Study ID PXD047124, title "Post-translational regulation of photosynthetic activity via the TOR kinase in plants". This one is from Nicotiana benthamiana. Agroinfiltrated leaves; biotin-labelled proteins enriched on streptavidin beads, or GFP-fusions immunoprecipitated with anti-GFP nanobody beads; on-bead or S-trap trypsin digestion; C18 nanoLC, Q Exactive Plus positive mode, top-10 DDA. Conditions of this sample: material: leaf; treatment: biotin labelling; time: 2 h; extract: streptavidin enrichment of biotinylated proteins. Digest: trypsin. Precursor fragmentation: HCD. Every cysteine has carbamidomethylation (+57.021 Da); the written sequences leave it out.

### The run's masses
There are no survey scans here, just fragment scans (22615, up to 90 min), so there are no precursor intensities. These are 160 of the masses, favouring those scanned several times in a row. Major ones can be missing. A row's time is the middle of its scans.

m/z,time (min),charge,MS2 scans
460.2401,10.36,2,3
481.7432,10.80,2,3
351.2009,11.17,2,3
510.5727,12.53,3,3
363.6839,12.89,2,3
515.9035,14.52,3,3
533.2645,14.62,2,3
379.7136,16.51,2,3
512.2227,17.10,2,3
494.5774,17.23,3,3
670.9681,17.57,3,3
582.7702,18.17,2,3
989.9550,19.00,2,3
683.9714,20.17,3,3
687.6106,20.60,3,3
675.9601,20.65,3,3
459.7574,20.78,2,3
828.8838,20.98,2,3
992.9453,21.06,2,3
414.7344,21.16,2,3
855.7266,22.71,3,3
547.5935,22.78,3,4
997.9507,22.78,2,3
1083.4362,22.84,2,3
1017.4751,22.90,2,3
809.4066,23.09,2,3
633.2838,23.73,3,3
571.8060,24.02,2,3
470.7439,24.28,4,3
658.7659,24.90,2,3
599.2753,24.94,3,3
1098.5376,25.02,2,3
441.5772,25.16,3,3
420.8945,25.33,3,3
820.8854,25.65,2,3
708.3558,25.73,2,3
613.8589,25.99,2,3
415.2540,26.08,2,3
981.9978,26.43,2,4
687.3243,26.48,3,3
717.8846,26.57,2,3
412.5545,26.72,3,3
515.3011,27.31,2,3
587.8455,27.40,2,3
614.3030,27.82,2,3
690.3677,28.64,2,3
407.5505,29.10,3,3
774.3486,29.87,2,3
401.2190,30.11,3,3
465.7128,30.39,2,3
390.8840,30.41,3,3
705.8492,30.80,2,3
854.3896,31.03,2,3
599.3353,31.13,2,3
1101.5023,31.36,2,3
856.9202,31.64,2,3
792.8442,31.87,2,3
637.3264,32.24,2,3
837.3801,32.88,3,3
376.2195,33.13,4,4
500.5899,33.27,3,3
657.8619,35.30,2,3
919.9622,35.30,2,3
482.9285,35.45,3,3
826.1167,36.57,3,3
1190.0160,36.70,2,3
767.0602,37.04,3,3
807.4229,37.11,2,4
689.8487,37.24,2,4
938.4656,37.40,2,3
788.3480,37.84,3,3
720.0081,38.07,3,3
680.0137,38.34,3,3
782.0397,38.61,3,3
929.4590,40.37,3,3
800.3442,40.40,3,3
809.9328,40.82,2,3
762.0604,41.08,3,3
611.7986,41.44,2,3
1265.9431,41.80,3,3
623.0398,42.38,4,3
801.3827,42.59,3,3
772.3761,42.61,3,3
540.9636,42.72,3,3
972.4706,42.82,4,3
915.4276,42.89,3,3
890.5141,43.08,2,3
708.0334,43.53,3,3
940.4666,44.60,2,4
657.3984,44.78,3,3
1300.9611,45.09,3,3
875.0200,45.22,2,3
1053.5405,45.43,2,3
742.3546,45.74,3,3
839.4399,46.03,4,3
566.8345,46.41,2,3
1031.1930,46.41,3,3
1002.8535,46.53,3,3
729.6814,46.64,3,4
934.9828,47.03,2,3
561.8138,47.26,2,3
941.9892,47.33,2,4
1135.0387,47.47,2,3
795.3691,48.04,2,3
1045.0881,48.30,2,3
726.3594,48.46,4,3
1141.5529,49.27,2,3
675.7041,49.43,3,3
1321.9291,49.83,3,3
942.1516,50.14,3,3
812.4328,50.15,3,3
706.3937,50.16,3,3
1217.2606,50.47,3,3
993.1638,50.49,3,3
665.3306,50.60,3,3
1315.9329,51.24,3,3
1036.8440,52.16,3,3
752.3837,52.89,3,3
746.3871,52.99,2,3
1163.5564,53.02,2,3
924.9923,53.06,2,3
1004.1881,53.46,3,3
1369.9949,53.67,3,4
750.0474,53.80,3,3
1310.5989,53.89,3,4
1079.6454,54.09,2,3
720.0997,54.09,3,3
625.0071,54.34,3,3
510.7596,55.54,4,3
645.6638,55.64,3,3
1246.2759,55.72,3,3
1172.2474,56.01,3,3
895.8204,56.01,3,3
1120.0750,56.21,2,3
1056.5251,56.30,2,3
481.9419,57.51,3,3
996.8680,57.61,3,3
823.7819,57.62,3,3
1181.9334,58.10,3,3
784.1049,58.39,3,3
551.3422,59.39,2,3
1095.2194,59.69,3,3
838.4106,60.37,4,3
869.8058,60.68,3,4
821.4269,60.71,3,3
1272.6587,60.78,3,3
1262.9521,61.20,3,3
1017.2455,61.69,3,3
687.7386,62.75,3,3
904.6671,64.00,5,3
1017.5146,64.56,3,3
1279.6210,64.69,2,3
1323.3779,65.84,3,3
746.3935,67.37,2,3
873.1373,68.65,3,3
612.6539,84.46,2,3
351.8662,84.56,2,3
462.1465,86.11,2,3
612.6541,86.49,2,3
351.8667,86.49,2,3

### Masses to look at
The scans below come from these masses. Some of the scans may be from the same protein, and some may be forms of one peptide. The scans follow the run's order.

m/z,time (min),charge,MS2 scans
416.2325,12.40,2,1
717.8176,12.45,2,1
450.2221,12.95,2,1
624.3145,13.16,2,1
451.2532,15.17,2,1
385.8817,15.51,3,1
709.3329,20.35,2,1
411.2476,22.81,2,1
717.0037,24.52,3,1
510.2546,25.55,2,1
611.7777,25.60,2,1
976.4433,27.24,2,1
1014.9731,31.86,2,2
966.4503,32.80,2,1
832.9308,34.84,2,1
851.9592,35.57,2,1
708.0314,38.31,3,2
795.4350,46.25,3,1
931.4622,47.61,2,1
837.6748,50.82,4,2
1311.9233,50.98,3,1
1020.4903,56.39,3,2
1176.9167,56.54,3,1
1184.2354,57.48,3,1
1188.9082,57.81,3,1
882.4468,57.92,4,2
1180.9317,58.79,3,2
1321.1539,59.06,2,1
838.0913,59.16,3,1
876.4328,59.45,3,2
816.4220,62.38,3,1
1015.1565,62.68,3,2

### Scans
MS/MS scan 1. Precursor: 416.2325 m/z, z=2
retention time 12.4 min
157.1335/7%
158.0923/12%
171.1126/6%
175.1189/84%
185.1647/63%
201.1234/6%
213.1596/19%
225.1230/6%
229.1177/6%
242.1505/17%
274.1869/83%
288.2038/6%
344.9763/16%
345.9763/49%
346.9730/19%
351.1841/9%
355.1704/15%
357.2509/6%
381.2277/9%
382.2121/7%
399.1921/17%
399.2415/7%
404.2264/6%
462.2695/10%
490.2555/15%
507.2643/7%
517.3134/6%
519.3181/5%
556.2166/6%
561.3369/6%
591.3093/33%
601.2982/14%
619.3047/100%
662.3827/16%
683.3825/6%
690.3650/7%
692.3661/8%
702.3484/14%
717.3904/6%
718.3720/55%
Sequence: IVETDVR, probability 99%
From: Protein TIC 62, chloroplastic (LOC104224400, A0A1U7WAS8, Nicotiana sylvestris)
Peaks accounted for: 158.0923 [y1-NH3], 175.1189 [y1], 185.1647 [a2], 201.1234 [VE-CO internal], 213.1596 [b2], 229.1177 [VE internal], 274.1869 [y2], 601.2982 [y5-H2O], 619.3047 [y5], 718.3720 [y6]

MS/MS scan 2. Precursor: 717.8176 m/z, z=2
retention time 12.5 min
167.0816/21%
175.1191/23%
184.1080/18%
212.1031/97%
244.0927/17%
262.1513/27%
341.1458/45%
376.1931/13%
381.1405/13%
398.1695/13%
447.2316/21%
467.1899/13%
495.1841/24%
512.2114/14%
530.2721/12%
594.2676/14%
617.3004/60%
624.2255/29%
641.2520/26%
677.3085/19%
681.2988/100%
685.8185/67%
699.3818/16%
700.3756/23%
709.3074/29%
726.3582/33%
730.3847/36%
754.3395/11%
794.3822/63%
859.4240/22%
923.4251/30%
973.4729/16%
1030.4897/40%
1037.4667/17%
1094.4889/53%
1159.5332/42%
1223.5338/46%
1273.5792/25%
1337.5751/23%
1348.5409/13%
Sequence: PNEGNEISM[Oxidation]ANSR, probability 99%
From: Ribosomal protein L19 (LOC104224431, A0A1U7WJF7, Nicotiana sylvestris)
Peaks accounted for: 175.1191 [y1], 184.1080 [a2], 212.1031 [b2], 244.0927 [NE internal], 262.1513 [y2], 341.1458 [b3], 376.1931 [y3], 381.1405 [b4-NH3], 398.1695 [b4], 447.2316 [y4], 495.1841 [b5-NH3], 512.2114 [b5], 530.2721 [y5-CH4SO], 594.2676 [y5], 617.3004 [y6-CH4SO], 624.2255 [b6-NH3], 641.2520 [b6], 681.2988 [y6], 685.8185 [precursor-CH4SO²⁺], 709.3074 [precursor-NH3²⁺], 730.3847 [y7-CH4SO], 754.3395 [b7], 794.3822 [y7], 859.4240 [y8-CH4SO], 923.4251 [y8], 973.4729 [y9-CH4SO], 1030.4897 [y10-CH4SO], 1037.4667 [y9], 1094.4889 [y10], 1159.5332 [y11-CH4SO], 1223.5338 [y11], 1273.5792 [y12-CH4SO], 1337.5751 [y12]

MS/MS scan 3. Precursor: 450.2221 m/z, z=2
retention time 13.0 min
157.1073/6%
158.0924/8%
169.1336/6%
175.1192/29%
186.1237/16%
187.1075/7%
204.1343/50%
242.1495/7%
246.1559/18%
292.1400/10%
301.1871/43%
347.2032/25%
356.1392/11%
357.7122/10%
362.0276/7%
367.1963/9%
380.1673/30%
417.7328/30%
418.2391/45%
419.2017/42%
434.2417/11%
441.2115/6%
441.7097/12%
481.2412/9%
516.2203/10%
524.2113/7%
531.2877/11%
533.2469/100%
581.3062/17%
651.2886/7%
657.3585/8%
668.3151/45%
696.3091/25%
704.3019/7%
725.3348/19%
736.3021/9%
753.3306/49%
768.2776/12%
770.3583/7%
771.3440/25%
Sequence: RFDNYGK, probability 98%
From: Photosystem I reaction center subunit III (LOC107779823, A0A1S3YUA1, Nicotiana tabacum)
Peaks accounted for: 186.1237 [y2-H2O], 187.1075 [y2-NH3], 204.1343 [y2], 367.1963 [y3], 419.2017 [b3], 441.2115 [precursor-H2O²⁺], 441.7097 [precursor-NH3²⁺], 481.2412 [y4], 516.2203 [b4-NH3], 533.2469 [b4], 668.3151 [a5], 696.3091 [b5], 725.3348 [a6], 736.3021 [b6-NH3], 753.3306 [b6]
Probable co-eluting peptide: M[Oxidation]AHPEGEYATAR/3 at m/z 450.20, with 175.1192 [y1], 246.1559 [y2], 347.2032 [y3], 356.1392 [b3], 418.2391 [y4], 581.3062 [y5]

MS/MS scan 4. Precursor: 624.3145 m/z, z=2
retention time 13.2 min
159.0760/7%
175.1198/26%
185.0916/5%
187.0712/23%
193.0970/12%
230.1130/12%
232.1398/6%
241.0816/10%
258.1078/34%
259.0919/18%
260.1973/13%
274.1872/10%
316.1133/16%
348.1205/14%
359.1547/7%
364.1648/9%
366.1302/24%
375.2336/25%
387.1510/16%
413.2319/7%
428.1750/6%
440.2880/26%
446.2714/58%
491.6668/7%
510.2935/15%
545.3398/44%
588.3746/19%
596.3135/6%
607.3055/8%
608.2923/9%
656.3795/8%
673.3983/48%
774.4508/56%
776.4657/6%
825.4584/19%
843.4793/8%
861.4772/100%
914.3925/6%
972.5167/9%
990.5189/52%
Sequence: AGEESTQVATVR, probability 99%
From: Protein TIC 62, chloroplastic (LOC104224400, A0A1U7WAS8, Nicotiana sylvestris)
Peaks accounted for: 159.0760 [GE-CO internal], 175.1198 [y1], 187.0712 [GE internal], 230.1130 [a3], 241.0816 [EE-H2O internal], 258.1078 [b3], 259.0919 [EE internal], 274.1872 [y2], 316.1133 [GEE internal], 359.1547 [a4], 375.2336 [y3], 387.1510 [b4], 446.2714 [y4], 545.3398 [y5], 673.3983 [y6], 774.4508 [y7], 861.4772 [y8], 972.5167 [y9-H2O], 990.5189 [y9]

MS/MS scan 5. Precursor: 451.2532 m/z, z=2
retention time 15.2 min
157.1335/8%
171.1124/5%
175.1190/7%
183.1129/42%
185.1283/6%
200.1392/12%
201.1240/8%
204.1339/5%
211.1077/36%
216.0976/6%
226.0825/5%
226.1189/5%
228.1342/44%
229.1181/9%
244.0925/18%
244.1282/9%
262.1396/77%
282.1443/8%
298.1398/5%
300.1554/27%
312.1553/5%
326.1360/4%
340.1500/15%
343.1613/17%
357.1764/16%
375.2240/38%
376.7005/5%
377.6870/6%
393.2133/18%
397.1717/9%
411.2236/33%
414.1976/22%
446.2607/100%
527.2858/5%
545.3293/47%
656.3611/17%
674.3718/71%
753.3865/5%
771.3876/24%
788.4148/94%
Sequence: LNEVAIDK, probability 99%
From: Biotin carboxyl carrier protein of acetyl-CoA carboxylase (LOC104239501, A0A1U7XZP5, Nicotiana sylvestris)
Peaks accounted for: 157.1335 [AI-CO internal], 171.1124 [VA internal], 185.1283 [AI internal], 200.1392 [a2], 201.1240 [EV-CO internal], 211.1077 [b2-NH3], 216.0976 [NE-CO internal], 226.0825 [NE-H2O internal], 228.1342 [b2], 229.1181 [EV internal], 244.0925 [NE internal], 244.1282 [y2-H2O], 262.1396 [y2], 282.1443 [EVA-H2O internal], 300.1554 [EVA internal], 340.1500 [b3-NH3], 343.1613 [NEV internal], 357.1764 [b3], 375.2240 [y3], 414.1976 [NEVA internal], 446.2607 [y4], 527.2858 [b5], 545.3293 [y5], 656.3611 [y6-H2O], 674.3718 [y6], 771.3876 [y7-NH3], 788.4148 [y7]

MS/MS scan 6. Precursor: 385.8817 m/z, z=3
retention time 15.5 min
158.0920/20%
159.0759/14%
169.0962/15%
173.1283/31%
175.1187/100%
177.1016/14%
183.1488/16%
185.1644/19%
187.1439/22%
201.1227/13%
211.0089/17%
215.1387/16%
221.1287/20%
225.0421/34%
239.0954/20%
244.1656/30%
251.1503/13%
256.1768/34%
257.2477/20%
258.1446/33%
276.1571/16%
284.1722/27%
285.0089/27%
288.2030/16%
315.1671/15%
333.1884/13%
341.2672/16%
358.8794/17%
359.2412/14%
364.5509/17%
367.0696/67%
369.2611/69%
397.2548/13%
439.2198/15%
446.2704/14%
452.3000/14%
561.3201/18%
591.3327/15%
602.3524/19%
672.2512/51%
Sequence: RVLM[Oxidation]ENIHK, probability 98%
From: Ribosomal protein L19 (LOC104224431, A0A1U7WJF7, Nicotiana sylvestris)
Peaks accounted for: 256.1768 [b2], 284.1722 [y2], 341.2672 [a3], 364.5509 [precursor-CH4SO³⁺], 369.2611 [b3], 397.2548 [y3], 452.3000 [b4-CH4SO]

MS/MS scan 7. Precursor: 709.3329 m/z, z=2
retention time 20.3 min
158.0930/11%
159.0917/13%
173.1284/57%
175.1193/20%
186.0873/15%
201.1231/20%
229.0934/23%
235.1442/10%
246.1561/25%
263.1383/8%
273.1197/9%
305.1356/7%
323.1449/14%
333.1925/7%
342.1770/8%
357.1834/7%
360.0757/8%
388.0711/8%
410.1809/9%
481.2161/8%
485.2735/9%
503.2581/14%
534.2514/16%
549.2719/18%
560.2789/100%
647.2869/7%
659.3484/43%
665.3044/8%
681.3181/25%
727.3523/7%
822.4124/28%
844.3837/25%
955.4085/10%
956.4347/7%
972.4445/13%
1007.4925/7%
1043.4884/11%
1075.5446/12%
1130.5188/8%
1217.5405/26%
Sequence: SISSAQYFGDQSK, probability 99%
From: Probable ADP-ribosylation factor GTPase-activating protein AGD8 (LOC104248587, A0A1U7YGD3, Nicotiana sylvestris)
Peaks accounted for: 173.1284 [a2], 201.1231 [b2], 534.2514 [y5], 681.3181 [y6], 844.3837 [y7], 955.4085 [y8-NH3], 972.4445 [y8], 1043.4884 [y9], 1130.5188 [y10], 1217.5405 [y11]

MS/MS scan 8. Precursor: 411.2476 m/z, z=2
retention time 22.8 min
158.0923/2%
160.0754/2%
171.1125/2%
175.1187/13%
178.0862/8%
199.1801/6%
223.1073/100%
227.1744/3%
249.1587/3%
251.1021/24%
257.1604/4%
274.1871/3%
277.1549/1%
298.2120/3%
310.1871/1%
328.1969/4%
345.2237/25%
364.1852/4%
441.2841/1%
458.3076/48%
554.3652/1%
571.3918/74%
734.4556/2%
Sequence: SYLIAVR, probability 99%
From: Photosystem I reaction center subunit III (LOC107779823, A0A1S3YUA1, Nicotiana tabacum)
Peaks accounted for: 158.0923 [y1-NH3], 171.1125 [AV internal], 175.1187 [y1], 199.1801 [LI-CO internal], 223.1073 [a2], 227.1744 [LI internal], 249.1587 [YL-CO internal], 251.1021 [b2], 257.1604 [y2-NH3], 274.1871 [y2], 277.1549 [YL internal], 298.2120 [LIA internal], 328.1969 [y3-NH3], 345.2237 [y3], 364.1852 [b3], 441.2841 [y4-NH3], 458.3076 [y4], 554.3652 [y5-NH3], 571.3918 [y5], 734.4556 [y6]

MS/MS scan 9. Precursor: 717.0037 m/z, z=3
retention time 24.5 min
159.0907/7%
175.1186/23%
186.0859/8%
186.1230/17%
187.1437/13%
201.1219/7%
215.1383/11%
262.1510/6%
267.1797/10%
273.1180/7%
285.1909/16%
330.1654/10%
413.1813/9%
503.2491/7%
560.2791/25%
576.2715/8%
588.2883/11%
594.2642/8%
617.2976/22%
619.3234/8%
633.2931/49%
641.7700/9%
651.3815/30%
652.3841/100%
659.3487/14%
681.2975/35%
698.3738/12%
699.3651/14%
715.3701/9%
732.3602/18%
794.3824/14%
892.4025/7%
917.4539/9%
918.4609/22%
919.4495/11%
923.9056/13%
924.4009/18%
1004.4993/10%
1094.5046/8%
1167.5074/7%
Compared with scan 2, this peptide measures about 714.37 Da heavier. The peaks in common include that scan's y1, y2, y5, y6 and y7.
Sequence: GKVW[Oxidation]LDPNEGNEISM[Oxidation]ANSR, probability 70%
From: Ribosomal protein L19 (LOC104224431, A0A1U7WJF7, Nicotiana sylvestris), if the peptide is right
Peaks accounted for: 159.0907 [immonium W], 175.1186 [y1], 186.1230 [b2], 262.1510 [y2], 267.1797 [b3-H2O], 273.1180 [ANS internal], 285.1909 [b3], 330.1654 [EIS internal], 594.2642 [y5], 617.2976 [y6-CH4SO], 681.2975 [y6], 715.3701 [b6], 794.3824 [y7], 923.9056 [y16-H2O²⁺], 924.4009 [y16-NH3²⁺]

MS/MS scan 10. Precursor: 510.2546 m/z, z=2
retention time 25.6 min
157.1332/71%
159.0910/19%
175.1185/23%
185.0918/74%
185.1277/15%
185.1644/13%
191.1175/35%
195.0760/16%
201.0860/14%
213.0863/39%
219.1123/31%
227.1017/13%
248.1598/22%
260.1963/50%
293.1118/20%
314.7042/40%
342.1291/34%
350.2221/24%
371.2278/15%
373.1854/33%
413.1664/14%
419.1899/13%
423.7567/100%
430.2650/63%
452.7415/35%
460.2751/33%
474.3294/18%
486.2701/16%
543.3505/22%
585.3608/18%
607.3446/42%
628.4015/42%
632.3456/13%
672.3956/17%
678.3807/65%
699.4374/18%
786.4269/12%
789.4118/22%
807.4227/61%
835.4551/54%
Sequence: DPEAFAELK, probability 99%
From: Chlorophyll a-b binding protein 21, chloroplastic (CAB21, P27493, Nicotiana tabacum) (or a close relative)
Peaks accounted for: 185.0918 [a2], 195.0760 [b2-H2O], 213.0863 [b2], 260.1963 [y2], 342.1291 [b3], 371.2278 [y3-H2O], 413.1664 [b4], 419.1899 [EAFA internal], 452.7415 [y8²⁺], 460.2751 [y4], 607.3446 [y5], 678.3807 [y6], 789.4118 [y7-H2O], 807.4227 [y7]

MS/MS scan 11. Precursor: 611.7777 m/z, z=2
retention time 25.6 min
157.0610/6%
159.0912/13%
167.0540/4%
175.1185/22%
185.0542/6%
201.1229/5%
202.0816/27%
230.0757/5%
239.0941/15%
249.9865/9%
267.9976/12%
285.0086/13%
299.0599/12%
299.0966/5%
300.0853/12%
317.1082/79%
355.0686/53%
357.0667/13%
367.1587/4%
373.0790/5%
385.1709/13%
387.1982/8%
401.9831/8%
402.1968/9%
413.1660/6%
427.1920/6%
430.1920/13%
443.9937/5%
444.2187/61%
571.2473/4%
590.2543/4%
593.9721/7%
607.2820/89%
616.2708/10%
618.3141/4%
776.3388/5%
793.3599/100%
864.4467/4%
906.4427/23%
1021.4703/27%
Sequence: ASSSPWYGPDR, probability 99%
From: Chlorophyll a-b binding protein 21, chloroplastic (CAB21, P27493, Nicotiana tabacum)
Peaks accounted for: 159.0912 [immonium W], 175.1185 [y1], 387.1982 [y3], 402.1968 [a5], 427.1920 [y4-NH3], 430.1920 [b5], 444.2187 [y4], 590.2543 [y5-NH3], 607.2820 [y5], 616.2708 [b6], 776.3388 [y6-NH3], 793.3599 [y6]

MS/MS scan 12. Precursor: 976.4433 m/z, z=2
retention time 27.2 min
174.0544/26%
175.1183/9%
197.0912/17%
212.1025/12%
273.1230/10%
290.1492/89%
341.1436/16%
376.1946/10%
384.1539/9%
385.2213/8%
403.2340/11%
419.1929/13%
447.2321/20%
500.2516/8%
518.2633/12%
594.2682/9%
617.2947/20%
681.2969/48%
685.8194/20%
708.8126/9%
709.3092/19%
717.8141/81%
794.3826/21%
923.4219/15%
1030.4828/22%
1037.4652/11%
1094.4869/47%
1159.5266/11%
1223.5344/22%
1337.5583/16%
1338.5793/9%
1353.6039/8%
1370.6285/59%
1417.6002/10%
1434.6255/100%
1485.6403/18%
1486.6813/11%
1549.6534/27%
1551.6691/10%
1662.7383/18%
Compared with scan 2, the neutral mass is about 517.25 Da heavier. Recurring here: scan 2's y5, y6, y7, y8, y9, y10, y11 and y12.
Sequence: VW[Trp->Kynurenin]LDPNEGNEISM[Oxidation]ANSR, probability 85%
From: Ribosomal protein L19 (LOC104224431, A0A1U7WJF7, Nicotiana sylvestris)
Peaks accounted for: 175.1183 [y1], 212.1025 [PN internal], 290.1492 [b2], 341.1436 [PNE internal], 376.1946 [y3], 385.2213 [b3-H2O], 403.2340 [b3], 419.1929 [W[Trp->Kynurenin]LD internal], 447.2321 [y4], 500.2516 [b4-H2O], 518.2633 [b4], 594.2682 [y5], 617.2947 [y6-CH4SO], 681.2969 [y6], 685.8194 [y13-CH4SO²⁺], 708.8126 [y13-H2O²⁺], 709.3092 [y13-NH3²⁺], 717.8141 [y13²⁺], 794.3826 [y7], 923.4219 [y8], 1030.4828 [y10-CH4SO], 1037.4652 [y9], 1094.4869 [y10], 1159.5266 [y11-CH4SO], 1223.5344 [y11], 1337.5583 [y12], 1370.6285 [y13-CH4SO], 1417.6002 [y13-NH3], 1434.6255 [y13], 1549.6534 [y14], 1662.7383 [y15]

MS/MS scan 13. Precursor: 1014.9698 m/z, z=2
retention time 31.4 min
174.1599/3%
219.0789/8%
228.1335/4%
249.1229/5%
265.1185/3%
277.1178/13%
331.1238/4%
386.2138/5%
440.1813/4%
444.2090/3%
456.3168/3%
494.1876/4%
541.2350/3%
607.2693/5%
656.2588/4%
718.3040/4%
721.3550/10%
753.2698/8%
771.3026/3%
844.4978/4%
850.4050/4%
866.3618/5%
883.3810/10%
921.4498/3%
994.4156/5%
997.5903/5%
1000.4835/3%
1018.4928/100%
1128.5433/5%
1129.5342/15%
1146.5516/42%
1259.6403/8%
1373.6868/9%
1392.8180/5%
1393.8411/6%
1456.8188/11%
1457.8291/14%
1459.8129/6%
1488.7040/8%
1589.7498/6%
Sequence: unidentified

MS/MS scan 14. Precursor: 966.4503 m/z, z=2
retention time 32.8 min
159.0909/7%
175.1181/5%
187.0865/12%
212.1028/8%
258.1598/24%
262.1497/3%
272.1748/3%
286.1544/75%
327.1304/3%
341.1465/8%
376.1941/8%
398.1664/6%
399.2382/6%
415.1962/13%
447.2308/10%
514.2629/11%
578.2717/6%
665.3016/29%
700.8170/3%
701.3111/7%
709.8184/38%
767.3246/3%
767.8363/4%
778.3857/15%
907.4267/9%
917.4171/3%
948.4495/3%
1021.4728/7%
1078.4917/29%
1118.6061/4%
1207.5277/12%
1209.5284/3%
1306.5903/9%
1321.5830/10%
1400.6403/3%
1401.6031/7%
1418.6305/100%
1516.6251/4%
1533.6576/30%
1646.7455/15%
Compared with scan 12, this peptide measures about 19.99 Da lighter. Shared peaks include scan 12's y1, y3 and y4.
Sequence: VWLDPNEGNEISMANSR, probability 99%
From: Ribosomal protein L19 (LOC104224431, A0A1U7WJF7, Nicotiana sylvestris)
Peaks accounted for: 159.0909 [immonium W], 175.1181 [y1], 212.1028 [PN internal], 258.1598 [a2], 262.1497 [y2], 286.1544 [b2], 327.1304 [DPN internal], 341.1465 [PNE internal], 376.1941 [y3], 398.1664 [PNEG internal], 399.2382 [b3], 415.1962 [WLD internal], 447.2308 [y4], 514.2629 [b4], 578.2717 [y5], 665.3016 [y6], 700.8170 [y13-H2O²⁺], 701.3111 [y13-NH3²⁺], 709.8184 [y13²⁺], 767.3246 [y14²⁺], 778.3857 [y7], 907.4267 [y8], 1021.4728 [y9], 1078.4917 [y10], 1207.5277 [y11], 1321.5830 [y12], 1401.6031 [y13-NH3], 1418.6305 [y13], 1516.6251 [y14-NH3], 1533.6576 [y14], 1646.7455 [y15]

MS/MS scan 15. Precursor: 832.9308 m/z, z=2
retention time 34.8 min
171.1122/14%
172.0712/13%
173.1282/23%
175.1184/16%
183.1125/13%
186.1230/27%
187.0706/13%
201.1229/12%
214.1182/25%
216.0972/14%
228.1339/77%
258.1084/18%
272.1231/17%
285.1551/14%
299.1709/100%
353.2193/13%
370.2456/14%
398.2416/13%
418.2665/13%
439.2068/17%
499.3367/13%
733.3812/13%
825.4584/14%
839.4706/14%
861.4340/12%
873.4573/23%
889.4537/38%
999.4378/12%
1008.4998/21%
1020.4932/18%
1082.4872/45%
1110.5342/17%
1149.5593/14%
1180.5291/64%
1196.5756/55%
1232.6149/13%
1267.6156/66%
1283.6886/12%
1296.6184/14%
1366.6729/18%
Sequence: LNAVASTFQDAESIAK, probability 99%
From: Protein TIC 62, chloroplastic (LOC104224400, A0A1U7WAS8, Nicotiana sylvestris)
Peaks accounted for: 171.1122 [AV internal], 187.0706 [DA internal], 201.1229 [y2-NH3], 228.1339 [b2], 285.1551 [NAV internal], 299.1709 [b3], 370.2456 [a4], 398.2416 [b4], 418.2665 [y4], 733.3812 [y7], 861.4340 [y8], 1008.4998 [y9], 1196.5756 [y11], 1267.6156 [y12], 1366.6729 [y13]

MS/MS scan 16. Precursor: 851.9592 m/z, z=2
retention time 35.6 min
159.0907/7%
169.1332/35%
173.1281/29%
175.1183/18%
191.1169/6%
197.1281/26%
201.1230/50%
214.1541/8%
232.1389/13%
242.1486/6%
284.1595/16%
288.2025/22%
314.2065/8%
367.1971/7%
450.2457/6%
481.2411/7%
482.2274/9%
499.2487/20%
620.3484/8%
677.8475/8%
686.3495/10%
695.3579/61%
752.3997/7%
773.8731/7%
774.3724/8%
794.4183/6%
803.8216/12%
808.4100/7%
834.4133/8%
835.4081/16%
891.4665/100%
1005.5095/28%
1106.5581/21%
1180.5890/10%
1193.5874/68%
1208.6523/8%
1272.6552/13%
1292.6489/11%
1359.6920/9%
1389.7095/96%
Sequence: SLIPVSTNPSSGLAFGR, probability 99%
From: a variant or close relative of Protein TIC 62, chloroplastic (LOC104224400, A0A1U7WAS8, Nicotiana sylvestris)
Peaks accounted for: 169.1332 [PV-CO internal], 173.1281 [a2], 175.1183 [y1], 197.1281 [PV internal], 201.1230 [b2], 232.1389 [y2], 242.1486 [GLA internal], 284.1595 [PVS internal], 314.2065 [b3], 450.2457 [y4], 499.2487 [PVSTN internal], 620.3484 [y6], 686.3495 [y14-H2O²⁺], 695.3579 [y14²⁺], 794.4183 [y8], 891.4665 [y9], 1005.5095 [y10], 1106.5581 [y11], 1193.5874 [y12], 1292.6489 [y13], 1389.7095 [y14]

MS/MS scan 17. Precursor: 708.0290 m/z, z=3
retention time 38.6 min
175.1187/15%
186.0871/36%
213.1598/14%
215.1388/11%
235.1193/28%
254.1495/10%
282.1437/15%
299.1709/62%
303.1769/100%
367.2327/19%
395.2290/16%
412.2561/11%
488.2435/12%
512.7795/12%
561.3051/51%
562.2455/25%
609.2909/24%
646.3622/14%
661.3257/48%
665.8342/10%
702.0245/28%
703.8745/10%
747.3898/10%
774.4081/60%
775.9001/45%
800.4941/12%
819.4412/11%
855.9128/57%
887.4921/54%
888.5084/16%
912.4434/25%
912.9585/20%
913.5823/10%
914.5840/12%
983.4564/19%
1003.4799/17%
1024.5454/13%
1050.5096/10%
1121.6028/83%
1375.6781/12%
Sequence: QGLLCGSDGLPHLIVSGDQR, probability 99%
From: Photosystem I reaction center subunit III (LOC107779823, A0A1S3YUA1, Nicotiana tabacum)
Peaks accounted for: 175.1187 [y1], 186.0871 [b2], 213.1598 [IV internal], 235.1193 [PH internal], 282.1437 [b3-NH3], 299.1709 [b3], 303.1769 [y2], 395.2290 [b4-NH3], 412.2561 [b4], 512.7795 [y9²⁺], 561.3051 [y10²⁺], 609.2909 [b12-H2O²⁺], 646.3622 [y12²⁺], 661.3257 [y6], 665.8342 [b13-H2O²⁺], 702.0245 [precursor-H2O³⁺], 703.8745 [y13²⁺], 747.3898 [y14²⁺], 774.4081 [y7], 775.9001 [y15²⁺], 855.9128 [y16²⁺], 887.4921 [y8], 983.4564 [b10-H2O], 1024.5454 [y9], 1121.6028 [y10]

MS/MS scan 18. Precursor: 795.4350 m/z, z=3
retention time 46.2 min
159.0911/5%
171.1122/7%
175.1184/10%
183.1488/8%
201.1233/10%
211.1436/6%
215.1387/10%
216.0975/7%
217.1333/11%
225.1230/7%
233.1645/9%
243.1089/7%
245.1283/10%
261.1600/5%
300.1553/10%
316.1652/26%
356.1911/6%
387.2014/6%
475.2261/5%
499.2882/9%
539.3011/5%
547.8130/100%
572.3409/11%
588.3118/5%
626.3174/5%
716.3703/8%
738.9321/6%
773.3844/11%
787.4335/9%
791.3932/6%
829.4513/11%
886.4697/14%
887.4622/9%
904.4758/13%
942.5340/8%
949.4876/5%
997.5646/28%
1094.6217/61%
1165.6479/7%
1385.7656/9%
Sequence: FLDTNLSIPFAAPPLNTPSLQK, probability 90%
From: Norsolorinic acid reductase B (LOC104245269, A0A1U7Y7R8, Nicotiana sylvestris)
Peaks accounted for: 183.1488 [IP-CO internal], 201.1233 [LS internal], 211.1436 [IP internal], 216.0975 [TN internal], 217.1333 [PF-CO internal], 233.1645 [a2], 245.1283 [PF internal], 261.1600 [b2], 316.1652 [PFA internal], 387.2014 [PFAA internal], 499.2882 [y9²⁺], 539.3011 [y10-NH3²⁺], 547.8130 [y10²⁺], 572.3409 [y5], 773.3844 [b7-H2O], 787.4335 [y7], 791.3932 [b7], 886.4697 [b8-H2O], 904.4758 [b8], 997.5646 [y9], 1094.6217 [y10], 1165.6479 [y11]

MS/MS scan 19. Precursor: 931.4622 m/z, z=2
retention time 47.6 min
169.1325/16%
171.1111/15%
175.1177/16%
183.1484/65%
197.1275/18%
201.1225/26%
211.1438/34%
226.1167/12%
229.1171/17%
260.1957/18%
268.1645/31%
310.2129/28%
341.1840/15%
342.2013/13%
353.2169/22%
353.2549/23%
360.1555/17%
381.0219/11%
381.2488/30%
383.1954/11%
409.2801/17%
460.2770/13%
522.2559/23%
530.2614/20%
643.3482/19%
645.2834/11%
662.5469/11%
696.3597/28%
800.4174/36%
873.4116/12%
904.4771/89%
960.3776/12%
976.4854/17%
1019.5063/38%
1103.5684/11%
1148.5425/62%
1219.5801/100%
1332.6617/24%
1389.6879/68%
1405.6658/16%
Sequence: FDPLGLAEDPEAFAELK, probability 99%
From: Chlorophyll a-b binding protein 21, chloroplastic (CAB21, P27493, Nicotiana tabacum) (or a close relative)
Peaks accounted for: 171.1111 [LG internal], 183.1484 [PL-CO internal], 211.1438 [PL internal], 260.1957 [y2], 268.1645 [PLG internal], 360.1555 [b3], 381.2488 [PLGL internal], 383.1954 [DPLG internal], 460.2770 [y4], 530.2614 [b5], 643.3482 [b6], 645.2834 [PEAFAE internal], 800.4174 [y15²⁺], 904.4771 [y8], 1019.5063 [y9], 1148.5425 [y10], 1219.5801 [y11], 1332.6617 [y12], 1389.6879 [y13]

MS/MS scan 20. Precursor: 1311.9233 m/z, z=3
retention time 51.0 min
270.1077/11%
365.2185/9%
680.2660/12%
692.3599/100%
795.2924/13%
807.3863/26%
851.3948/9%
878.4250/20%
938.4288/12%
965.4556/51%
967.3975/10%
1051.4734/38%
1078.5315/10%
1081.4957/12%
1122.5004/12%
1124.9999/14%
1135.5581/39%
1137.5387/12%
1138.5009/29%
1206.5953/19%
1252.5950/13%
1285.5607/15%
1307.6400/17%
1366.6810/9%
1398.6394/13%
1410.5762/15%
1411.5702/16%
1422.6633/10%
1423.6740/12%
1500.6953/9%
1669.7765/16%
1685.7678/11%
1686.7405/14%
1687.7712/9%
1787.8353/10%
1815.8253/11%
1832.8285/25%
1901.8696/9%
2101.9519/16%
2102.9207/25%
Sequence: YLGPFSGESPSYLTGEFPGDYGW[Trp->Kynurenin]DTAGLSADPETFAK, probability 85%
From: Chlorophyll a-b binding protein 21, chloroplastic (CAB21, P27493, Nicotiana tabacum) (or a close relative)
Peaks accounted for: 270.1077 [PGD internal], 365.2185 [y3], 680.2660 [PGDYGW[Trp->Kynurenin] internal], 692.3599 [y6], 807.3863 [y7], 851.3948 [b8], 878.4250 [y8], 938.4288 [b9], 965.4556 [y9], 1051.4734 [y20²⁺], 1078.5315 [y10], 1122.5004 [b11], 1124.9999 [y21²⁺], 1135.5581 [y11], 1206.5953 [y12], 1285.5607 [b12], 1307.6400 [y13], 1398.6394 [b13], 1422.6633 [y14], 1423.6740 [y14 isotope], 1669.7765 [y16], 1685.7678 [b16], 1815.8253 [y17-NH3], 1832.8285 [b17], 2101.9519 [b20]

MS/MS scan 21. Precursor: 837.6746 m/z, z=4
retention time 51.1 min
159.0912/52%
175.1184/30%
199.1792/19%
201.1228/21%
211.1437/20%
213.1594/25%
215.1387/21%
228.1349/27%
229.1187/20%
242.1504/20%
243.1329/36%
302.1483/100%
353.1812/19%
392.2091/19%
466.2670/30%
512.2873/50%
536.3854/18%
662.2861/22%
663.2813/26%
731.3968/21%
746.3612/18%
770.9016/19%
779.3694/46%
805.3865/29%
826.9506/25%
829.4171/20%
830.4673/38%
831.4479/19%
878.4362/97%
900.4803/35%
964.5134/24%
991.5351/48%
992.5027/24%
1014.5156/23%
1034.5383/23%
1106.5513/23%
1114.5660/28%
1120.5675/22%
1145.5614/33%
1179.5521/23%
Sequence: no reliable match

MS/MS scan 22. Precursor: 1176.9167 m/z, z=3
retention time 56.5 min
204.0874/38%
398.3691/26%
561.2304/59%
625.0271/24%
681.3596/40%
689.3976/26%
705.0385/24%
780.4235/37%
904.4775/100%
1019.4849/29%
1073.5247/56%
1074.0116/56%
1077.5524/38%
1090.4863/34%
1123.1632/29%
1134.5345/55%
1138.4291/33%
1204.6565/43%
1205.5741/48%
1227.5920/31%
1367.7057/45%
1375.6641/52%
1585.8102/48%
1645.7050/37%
Sequence: VAGGPLGEITDPLYPGGSFDPLGLADDPEAFAELK, probability 60%
From: a variant or close relative of Chlorophyll a-b binding protein 21, chloroplastic (CAB21, P27493, Nicotiana tabacum), if the peptide is right
Peaks accounted for: 561.2304 [PGGSFD internal], 681.3596 [b8], 904.4775 [y8], 1073.5247 [y21²⁺], 1134.5345 [y10], 1205.5741 [y11], 1375.6641 [y13], 1585.8102 [y15]

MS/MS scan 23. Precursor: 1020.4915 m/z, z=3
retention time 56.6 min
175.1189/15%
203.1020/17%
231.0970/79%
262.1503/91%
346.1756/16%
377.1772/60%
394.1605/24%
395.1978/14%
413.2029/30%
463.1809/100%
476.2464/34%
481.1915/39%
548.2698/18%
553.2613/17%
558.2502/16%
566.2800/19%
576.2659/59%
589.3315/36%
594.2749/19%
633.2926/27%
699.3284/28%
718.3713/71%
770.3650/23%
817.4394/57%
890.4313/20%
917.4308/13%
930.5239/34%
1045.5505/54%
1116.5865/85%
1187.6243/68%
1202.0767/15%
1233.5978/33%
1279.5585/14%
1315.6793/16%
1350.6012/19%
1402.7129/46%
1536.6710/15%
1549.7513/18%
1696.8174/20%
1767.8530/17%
Sequence: TEYSIPDASSIQAFM[Oxidation]SQAADLVELVDSR, probability 99%
From: Biotin carboxyl carrier protein of acetyl-CoA carboxylase (LOC104239501, A0A1U7XZP5, Nicotiana sylvestris)
Peaks accounted for: 175.1189 [y1], 203.1020 [a2], 231.0970 [b2], 262.1503 [y2], 377.1772 [y3], 394.1605 [b3], 413.2029 [SIPD internal], 463.1809 [b4-H2O], 476.2464 [y4], 481.1915 [b4], 566.2800 [a5], 576.2659 [b5-H2O], 589.3315 [y5], 594.2749 [b5], 718.3713 [y6], 817.4394 [y7], 930.5239 [y8], 1045.5505 [y9], 1116.5865 [y10], 1187.6243 [y11], 1233.5978 [y23²⁺], 1315.6793 [y12], 1402.7129 [y13], 1549.7513 [y14], 1696.8174 [y15], 1767.8530 [y16]

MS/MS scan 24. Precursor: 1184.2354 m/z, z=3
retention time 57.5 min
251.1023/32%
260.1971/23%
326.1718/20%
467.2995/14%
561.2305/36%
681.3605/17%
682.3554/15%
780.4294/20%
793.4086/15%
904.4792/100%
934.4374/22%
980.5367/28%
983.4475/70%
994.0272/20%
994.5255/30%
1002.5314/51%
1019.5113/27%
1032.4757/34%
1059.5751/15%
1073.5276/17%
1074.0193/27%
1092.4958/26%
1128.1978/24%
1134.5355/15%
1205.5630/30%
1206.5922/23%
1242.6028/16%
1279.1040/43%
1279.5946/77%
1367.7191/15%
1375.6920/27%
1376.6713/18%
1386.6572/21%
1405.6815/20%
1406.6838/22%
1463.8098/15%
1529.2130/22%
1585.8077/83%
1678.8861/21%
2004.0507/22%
Sequence: VAGGPLGEVVDPLYPGGSFDPLGLADDPEAFAELK plus a calcium ion in place of two protons (+37.947 Da), site not determined, probability 40%
From: a variant or close relative of Chlorophyll a-b binding protein 21, chloroplastic (CAB21, P27493, Nicotiana tabacum), if the peptide is right
Peaks accounted for: 260.1971 [y2], 326.1718 [DPL internal], 681.3605 [b8], 780.4294 [b9], 793.4086 [y15²⁺], 904.4792 [y8], 934.4374 [y17-H2O²⁺], 994.5255 [b11], 1019.5113 [y9], 1092.4958 [y21²⁺], 1134.5355 [y10], 1205.5630 [y11], 1279.1040 [y24²⁺], 1279.5946 [y24²⁺ isotope], 1367.7191 [b14], 1375.6920 [y13], 1585.8077 [y15]

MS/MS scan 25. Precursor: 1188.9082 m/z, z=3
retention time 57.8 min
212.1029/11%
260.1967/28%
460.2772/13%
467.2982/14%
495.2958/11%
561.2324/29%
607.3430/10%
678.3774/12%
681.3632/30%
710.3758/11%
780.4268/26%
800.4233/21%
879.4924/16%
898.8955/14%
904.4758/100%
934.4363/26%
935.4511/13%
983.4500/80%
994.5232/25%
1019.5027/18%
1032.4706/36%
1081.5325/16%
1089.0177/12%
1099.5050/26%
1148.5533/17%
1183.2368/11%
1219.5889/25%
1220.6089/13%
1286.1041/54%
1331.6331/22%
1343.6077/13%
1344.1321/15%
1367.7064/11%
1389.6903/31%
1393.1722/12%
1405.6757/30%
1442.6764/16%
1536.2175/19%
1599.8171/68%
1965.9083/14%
Sequence: VAGGPLGEVVDPLYPGGSFDPLGLAEDPEAFAELK, carrying a calcium ion in place of two protons (+37.947 Da) at an undetermined site, probability 40%
From: Chlorophyll a-b binding protein 21, chloroplastic (CAB21, P27493, Nicotiana tabacum) (or a close relative), if the peptide is right
Peaks accounted for: 212.1029 [GGP internal], 260.1967 [y2], 460.2772 [y4], 467.2982 [a6], 495.2958 [b6], 607.3430 [y5], 678.3774 [y6], 681.3632 [b8], 780.4268 [b9], 800.4233 [y15²⁺], 879.4924 [b10], 904.4758 [y8], 994.5232 [b11], 1019.5027 [y9], 1099.5050 [y21²⁺], 1148.5533 [y10], 1183.2368 [precursor-NH3³⁺], 1219.5889 [y11], 1286.1041 [y24²⁺], 1343.6077 [y25²⁺], 1367.7064 [b14], 1389.6903 [y13], 1393.1722 [y26²⁺], 1442.6764 [y27²⁺], 1599.8171 [y15], 1965.9083 [b20]

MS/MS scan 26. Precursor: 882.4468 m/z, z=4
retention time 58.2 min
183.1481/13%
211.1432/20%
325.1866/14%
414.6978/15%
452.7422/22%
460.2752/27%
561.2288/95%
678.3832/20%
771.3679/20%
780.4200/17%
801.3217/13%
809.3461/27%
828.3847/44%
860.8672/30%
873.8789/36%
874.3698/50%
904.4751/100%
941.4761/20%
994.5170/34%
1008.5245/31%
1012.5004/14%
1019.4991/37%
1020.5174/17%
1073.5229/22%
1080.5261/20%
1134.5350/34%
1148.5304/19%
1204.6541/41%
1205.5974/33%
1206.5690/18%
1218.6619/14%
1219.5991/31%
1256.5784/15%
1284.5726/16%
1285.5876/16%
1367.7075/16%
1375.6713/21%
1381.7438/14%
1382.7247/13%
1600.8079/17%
Sequence: VAGGPLGEVVDPLYPGGSFDPLGLAEDPEAFAELK, probability 50%; VAGGPLGEVIDPLYPGGSFDPLGLADDPEAFAELK, probability 25%; VAGGPLGEVVDPLYPGGSFD[Methyl]PLGLADDPEAFAELK, probability 10%
From: Chlorophyll a-b binding protein 21, chloroplastic (CAB21, P27493, Nicotiana tabacum) (or a close relative), if the peptide is right
Peaks accounted for (top candidate): 325.1866 [GGPL internal], 452.7422 [y8²⁺], 460.2752 [y4], 561.2288 [PGGSFD internal], 678.3832 [y6], 780.4200 [b9], 904.4751 [y8], 994.5170 [b11], 1019.4991 [y9], 1080.5261 [y21²⁺], 1148.5304 [y10], 1204.6541 [b13], 1219.5991 [y11], 1367.7075 [b14]

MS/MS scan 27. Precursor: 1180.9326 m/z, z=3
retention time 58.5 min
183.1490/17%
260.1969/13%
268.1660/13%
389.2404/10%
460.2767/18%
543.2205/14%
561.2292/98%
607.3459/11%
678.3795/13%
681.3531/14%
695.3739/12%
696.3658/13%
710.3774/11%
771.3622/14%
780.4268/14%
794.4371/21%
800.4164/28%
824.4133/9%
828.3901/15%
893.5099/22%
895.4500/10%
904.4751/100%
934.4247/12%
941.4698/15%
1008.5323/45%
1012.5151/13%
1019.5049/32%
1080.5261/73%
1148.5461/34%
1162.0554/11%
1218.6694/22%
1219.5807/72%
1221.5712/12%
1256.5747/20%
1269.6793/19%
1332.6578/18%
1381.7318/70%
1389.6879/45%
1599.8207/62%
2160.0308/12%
Relative to scan 19, the neutral mass is about 1678.87 Da heavier. Shared peaks include scan 19's y4, y8, y9, y10, y11, y12, y13 and y15²⁺.
Sequence: VAGGPLGE[Methyl]VVDPLYPGGSFDPLGLAEDPEAFAELK, probability 70%; VAGGPLGEVVD[Methyl]PLYPGGSFDPLGLAEDPEAFAELK, probability 5%
From: Chlorophyll a-b binding protein 21, chloroplastic (CAB21, P27493, Nicotiana tabacum) (or a close relative), if the peptide is right
Peaks accounted for (top candidate): 260.1969 [y2], 268.1660 [GPL internal], 389.2404 [y3], 460.2767 [y4], 561.2292 [PGGSFD internal], 607.3459 [y5], 678.3795 [y6], 695.3739 [b8], 794.4371 [b9], 800.4164 [y15²⁺], 893.5099 [b10], 904.4751 [y8], 1008.5323 [b11], 1019.5049 [y9], 1080.5261 [y21²⁺], 1148.5461 [y10], 1162.0554 [y22²⁺], 1218.6694 [b13], 1219.5807 [y11], 1332.6578 [y12], 1381.7318 [b14], 1389.6879 [y13], 1599.8207 [y15], 2160.0308 [y21]

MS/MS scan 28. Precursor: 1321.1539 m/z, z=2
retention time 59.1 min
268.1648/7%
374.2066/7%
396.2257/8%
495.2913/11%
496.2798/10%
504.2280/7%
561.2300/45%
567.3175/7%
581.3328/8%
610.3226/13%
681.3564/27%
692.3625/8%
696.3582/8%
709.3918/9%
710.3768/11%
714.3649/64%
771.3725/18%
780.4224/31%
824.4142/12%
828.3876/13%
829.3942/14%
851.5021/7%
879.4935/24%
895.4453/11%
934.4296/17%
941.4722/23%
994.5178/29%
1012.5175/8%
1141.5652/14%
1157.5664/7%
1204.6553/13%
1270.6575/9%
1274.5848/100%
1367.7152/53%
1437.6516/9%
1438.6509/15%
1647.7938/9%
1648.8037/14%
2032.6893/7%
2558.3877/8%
Sequence: VAGGPLGEVVDPLYPGGSFDPLGLAED, probability 90%
From: Chlorophyll a-b binding protein 21, chloroplastic (CAB21, P27493, Nicotiana tabacum) (or a close relative)
Peaks accounted for: 268.1648 [GPL internal], 374.2066 [PLY internal], 495.2913 [b6], 504.2280 [y5], 561.2300 [PGGSFD internal], 681.3564 [b8], 696.3582 [y7-H2O], 714.3649 [y7], 780.4224 [b9], 829.3942 [y8], 851.5021 [a10], 879.4935 [b10], 994.5178 [b11], 1204.6553 [b13], 1274.5848 [y13], 1367.7152 [b14], 1437.6516 [y14], 1438.6509 [y14 isotope], 1647.7938 [y16], 1648.8037 [y16 isotope]

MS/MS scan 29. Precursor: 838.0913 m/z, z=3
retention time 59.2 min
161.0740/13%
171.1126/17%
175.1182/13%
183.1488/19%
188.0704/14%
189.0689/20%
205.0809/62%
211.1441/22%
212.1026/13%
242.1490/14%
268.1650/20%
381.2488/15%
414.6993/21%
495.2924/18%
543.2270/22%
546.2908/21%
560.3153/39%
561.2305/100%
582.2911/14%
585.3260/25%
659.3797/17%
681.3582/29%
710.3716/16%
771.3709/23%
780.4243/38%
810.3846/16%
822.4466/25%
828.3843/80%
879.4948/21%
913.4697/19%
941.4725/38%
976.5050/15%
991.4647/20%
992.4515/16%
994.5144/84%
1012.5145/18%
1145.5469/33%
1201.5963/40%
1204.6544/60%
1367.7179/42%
Sequence: VAGGPLGEVVDPLYPGGSFDPLGLAD, probability 90%
From: a variant or close relative of Chlorophyll a-b binding protein 21, chloroplastic (CAB21, P27493, Nicotiana tabacum)
Peaks accounted for: 171.1126 [b2], 183.1488 [PL-CO internal], 205.0809 [y2], 211.1441 [PL internal], 212.1026 [GGP internal], 242.1490 [GLA internal], 268.1650 [GPL internal], 381.2488 [PLGL internal], 495.2924 [b6], 561.2305 [PGGSFD internal], 585.3260 [y6], 681.3582 [b8], 780.4243 [b9], 879.4948 [b10], 976.5050 [b11-H2O], 991.4647 [y10], 994.5144 [b11], 1145.5469 [y12], 1204.6544 [b13], 1367.7179 [b14]

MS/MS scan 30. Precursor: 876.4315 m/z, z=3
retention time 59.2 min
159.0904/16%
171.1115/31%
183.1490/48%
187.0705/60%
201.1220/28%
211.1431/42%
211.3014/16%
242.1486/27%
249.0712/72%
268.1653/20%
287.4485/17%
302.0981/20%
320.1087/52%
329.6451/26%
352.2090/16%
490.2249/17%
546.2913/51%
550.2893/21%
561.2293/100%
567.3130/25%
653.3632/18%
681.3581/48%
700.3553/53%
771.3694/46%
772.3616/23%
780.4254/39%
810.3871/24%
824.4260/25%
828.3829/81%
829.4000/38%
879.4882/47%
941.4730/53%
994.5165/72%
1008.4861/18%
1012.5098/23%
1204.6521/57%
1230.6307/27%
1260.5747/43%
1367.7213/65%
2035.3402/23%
Compared with scan 29, the neutral mass is about 115.02 Da heavier. Recurring here: that scan's b2, b8, b9, b10, b11, b13 and b14. Shifted by that mass: scan 29's y2 to 320.1087 (y3 here), y6 to 700.3553 (y7 here), y12 to 1260.5747 (y13 here).
Sequence: VAGGPLGEVVDPLYPGGSFDPLGLADD, probability 90%
From: a variant or close relative of Chlorophyll a-b binding protein 21, chloroplastic (CAB21, P27493, Nicotiana tabacum)
Peaks accounted for: 171.1115 [b2], 242.1486 [GLA internal], 249.0712 [y2], 268.1653 [GPL internal], 302.0981 [y3-H2O], 320.1087 [y3], 561.2293 [PGGSFD internal], 567.3130 [PLGLAD internal], 653.3632 [a8], 681.3581 [b8], 700.3553 [y7], 780.4254 [b9], 879.4882 [b10], 994.5165 [b11], 1204.6521 [b13], 1260.5747 [y13], 1367.7213 [b14]

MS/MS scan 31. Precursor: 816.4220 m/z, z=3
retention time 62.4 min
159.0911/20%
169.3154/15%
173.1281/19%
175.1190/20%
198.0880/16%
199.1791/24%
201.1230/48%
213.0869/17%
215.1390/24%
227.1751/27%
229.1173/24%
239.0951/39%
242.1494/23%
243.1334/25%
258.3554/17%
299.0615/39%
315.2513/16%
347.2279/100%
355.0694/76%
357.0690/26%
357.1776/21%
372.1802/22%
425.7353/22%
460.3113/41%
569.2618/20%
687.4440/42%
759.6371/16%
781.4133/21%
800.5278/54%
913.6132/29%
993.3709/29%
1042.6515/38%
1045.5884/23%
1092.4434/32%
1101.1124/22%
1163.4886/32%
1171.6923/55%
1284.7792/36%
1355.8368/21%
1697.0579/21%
Sequence: DLQSADM[Oxidation]SEVAIEELLQVLSLK, probability 99%
From: histidine--tRNA ligase (LOC104214965, A0A1U7VDI2, Nicotiana sylvestris)
Peaks accounted for: 199.1791 [LL-CO internal], 201.1230 [a2], 215.1390 [IE-CO internal], 227.1751 [LL internal], 229.1173 [b2], 242.1494 [LQ internal], 243.1334 [IE internal], 347.2279 [y3], 357.1776 [b3], 460.3113 [y4], 687.4440 [y6], 800.5278 [y7], 913.6132 [y8], 993.3709 [b9], 1042.6515 [y9], 1092.4434 [b10], 1163.4886 [b11], 1171.6923 [y10], 1284.7792 [y11], 1355.8368 [y12]

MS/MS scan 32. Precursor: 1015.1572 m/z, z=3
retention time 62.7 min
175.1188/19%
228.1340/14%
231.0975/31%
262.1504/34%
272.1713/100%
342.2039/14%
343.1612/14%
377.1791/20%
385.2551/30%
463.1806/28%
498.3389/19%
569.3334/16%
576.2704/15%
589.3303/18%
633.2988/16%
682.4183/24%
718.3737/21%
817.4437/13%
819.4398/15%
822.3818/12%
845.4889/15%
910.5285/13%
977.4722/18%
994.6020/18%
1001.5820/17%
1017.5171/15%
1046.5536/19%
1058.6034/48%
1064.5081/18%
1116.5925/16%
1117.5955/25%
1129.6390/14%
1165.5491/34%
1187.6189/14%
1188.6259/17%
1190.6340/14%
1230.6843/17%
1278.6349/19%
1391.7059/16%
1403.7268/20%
Relative to scan 23, this peptide measures about 16.00 Da lighter. Recurring here: that scan's y1, y2, y3, y5, y6, y7, y10 and y11.
Sequence: TEYSIPDASSIQAFMSQAADLVELVDSR, probability 90%
From: Biotin carboxyl carrier protein of acetyl-CoA carboxylase (LOC104239501, A0A1U7XZP5, Nicotiana sylvestris)
Peaks accounted for: 175.1188 [y1], 231.0975 [b2], 262.1504 [y2], 342.2039 [LVE internal], 377.1791 [y3], 463.1806 [b4-H2O], 576.2704 [b5-H2O], 589.3303 [y5], 718.3737 [y6], 817.4437 [y7], 1116.5925 [y10], 1187.6189 [y11], 1188.6259 [y11 isotope]

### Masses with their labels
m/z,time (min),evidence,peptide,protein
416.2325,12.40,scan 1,IVETDVR,"Protein TIC 62, chloroplastic (A0A1U7WAS8)"
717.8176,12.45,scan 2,PNEGNEISM[Oxidation]ANSR,Ribosomal protein L19 (A0A1U7WJF7)
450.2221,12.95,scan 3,RFDNYGK,Photosystem I reaction center subunit III (A0A1S3YUA1)
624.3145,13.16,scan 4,AGEESTQVATVR,"Protein TIC 62, chloroplastic (A0A1U7WAS8)"
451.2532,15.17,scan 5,LNEVAIDK,Biotin carboxyl carrier protein of acetyl-CoA carboxylase (A0A1U7XZP5)
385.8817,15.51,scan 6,RVLM[Oxidation]ENIHK,Ribosomal protein L19 (A0A1U7WJF7)
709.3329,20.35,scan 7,SISSAQYFGDQSK,Probable ADP-ribosylation factor GTPase-activating protein AGD8 (A0A1U7YGD3)
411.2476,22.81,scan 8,SYLIAVR,Photosystem I reaction center subunit III (A0A1S3YUA1)
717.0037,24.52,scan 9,GKVW[Oxidation]LDPNEGNEISM[Oxidation]ANSR (uncertain),"Ribosomal protein L19 (A0A1U7WJF7), if the peptide is right"
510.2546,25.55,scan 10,DPEAFAELK,CAB21 (or a close relative)
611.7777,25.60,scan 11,ASSSPWYGPDR,CAB21
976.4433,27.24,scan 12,VW[Trp->Kynurenin]LDPNEGNEISM[Oxidation]ANSR,Ribosomal protein L19 (A0A1U7WJF7)
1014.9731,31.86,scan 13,unknown,-
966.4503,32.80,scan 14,VWLDPNEGNEISMANSR,Ribosomal protein L19 (A0A1U7WJF7)
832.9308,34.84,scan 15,LNAVASTFQDAESIAK,"Protein TIC 62, chloroplastic (A0A1U7WAS8)"
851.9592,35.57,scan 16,SLIPVSTNPSSGLAFGR,"a variant or close relative of Protein TIC 62, chloroplastic (A0A1U7WAS8)"
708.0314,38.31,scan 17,QGLLCGSDGLPHLIVSGDQR,Photosystem I reaction center subunit III (A0A1S3YUA1)
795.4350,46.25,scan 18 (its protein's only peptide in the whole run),FLDTNLSIPFAAPPLNTPSLQK,Norsolorinic acid reductase B (A0A1U7Y7R8) (rests on one peptide)
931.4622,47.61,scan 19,FDPLGLAEDPEAFAELK,CAB21 (or a close relative)
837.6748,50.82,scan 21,unknown,-
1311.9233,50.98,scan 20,YLGPFSGESPSYLTGEFPGDYGW[Trp->Kynurenin]DTAGLSADPETFAK,CAB21 (or a close relative)
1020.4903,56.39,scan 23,TEYSIPDASSIQAFM[Oxidation]SQAADLVELVDSR,Biotin carboxyl carrier protein of acetyl-CoA carboxylase (A0A1U7XZP5)
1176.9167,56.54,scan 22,VAGGPLGEITDPLYPGGSFDPLGLADDPEAFAELK (uncertain),"a variant or close relative of CAB21, if the peptide is right"
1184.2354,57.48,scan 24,VAGGPLGEVVDPLYPGGSFDPLGLADDPEAFAELK + a calcium ion in place of two protons (+37.947 Da) (site open) (only a guess),"a variant or close relative of CAB21, if the peptide is right"
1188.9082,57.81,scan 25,VAGGPLGEVVDPLYPGGSFDPLGLAEDPEAFAELK + a calcium ion in place of two protons (+37.947 Da) (site open) (only a guess),"CAB21 (or a close relative), if the peptide is right"
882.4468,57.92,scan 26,VAGGPLGEVVDPLYPGGSFDPLGLAEDPEAFAELK (only a guess),"CAB21 (or a close relative), if the peptide is right"
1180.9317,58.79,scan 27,VAGGPLGE[Methyl]VVDPLYPGGSFDPLGLAEDPEAFAELK (uncertain),"CAB21 (or a close relative), if the peptide is right"
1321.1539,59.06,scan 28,VAGGPLGEVVDPLYPGGSFDPLGLAED,CAB21 (or a close relative)
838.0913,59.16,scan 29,VAGGPLGEVVDPLYPGGSFDPLGLAD,a variant or close relative of CAB21
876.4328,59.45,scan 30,VAGGPLGEVVDPLYPGGSFDPLGLADD,a variant or close relative of CAB21
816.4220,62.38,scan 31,DLQSADM[Oxidation]SEVAIEELLQVLSLK,histidine--tRNA ligase (A0A1U7VDI2)
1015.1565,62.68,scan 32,TEYSIPDASSIQAFMSQAADLVELVDSR,Biotin carboxyl carrier protein of acetyl-CoA carboxylase (A0A1U7XZP5)

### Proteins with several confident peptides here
- Scans 1, 4, 15 and 16: 4 peptides of Protein TIC 62, chloroplastic (LOC104224400, A0A1U7WAS8, Nicotiana sylvestris) or of its close relatives.
- Scans 2, 6, 12 and 14: 3 peptides of Ribosomal protein L19 (LOC104224431, A0A1U7WJF7, Nicotiana sylvestris). These scans cover residues 22-38 and 136-144 of its 214 residues. Scan 9 may belong here too.
- Scans 3, 8 and 17: 3 peptides of Photosystem I reaction center subunit III (LOC107779823, A0A1S3YUA1, Nicotiana tabacum). These scans cover residues 126-152 and 177-183 of its 228 residues.
- Scans 5, 23 and 32: 2 peptides of Biotin carboxyl carrier protein of acetyl-CoA carboxylase (LOC104239501, A0A1U7XZP5, Nicotiana sylvestris). These scans cover residues 60-67 and 85-112 of its 260 residues.
- Scans 10, 11, 19, 20, 28, 29 and 30: 7 peptides of Chlorophyll a-b binding protein 21, chloroplastic (CAB21, P27493, Nicotiana tabacum) or of its close relatives. Scans 22, 24, 25, 26 and 27 may belong here too.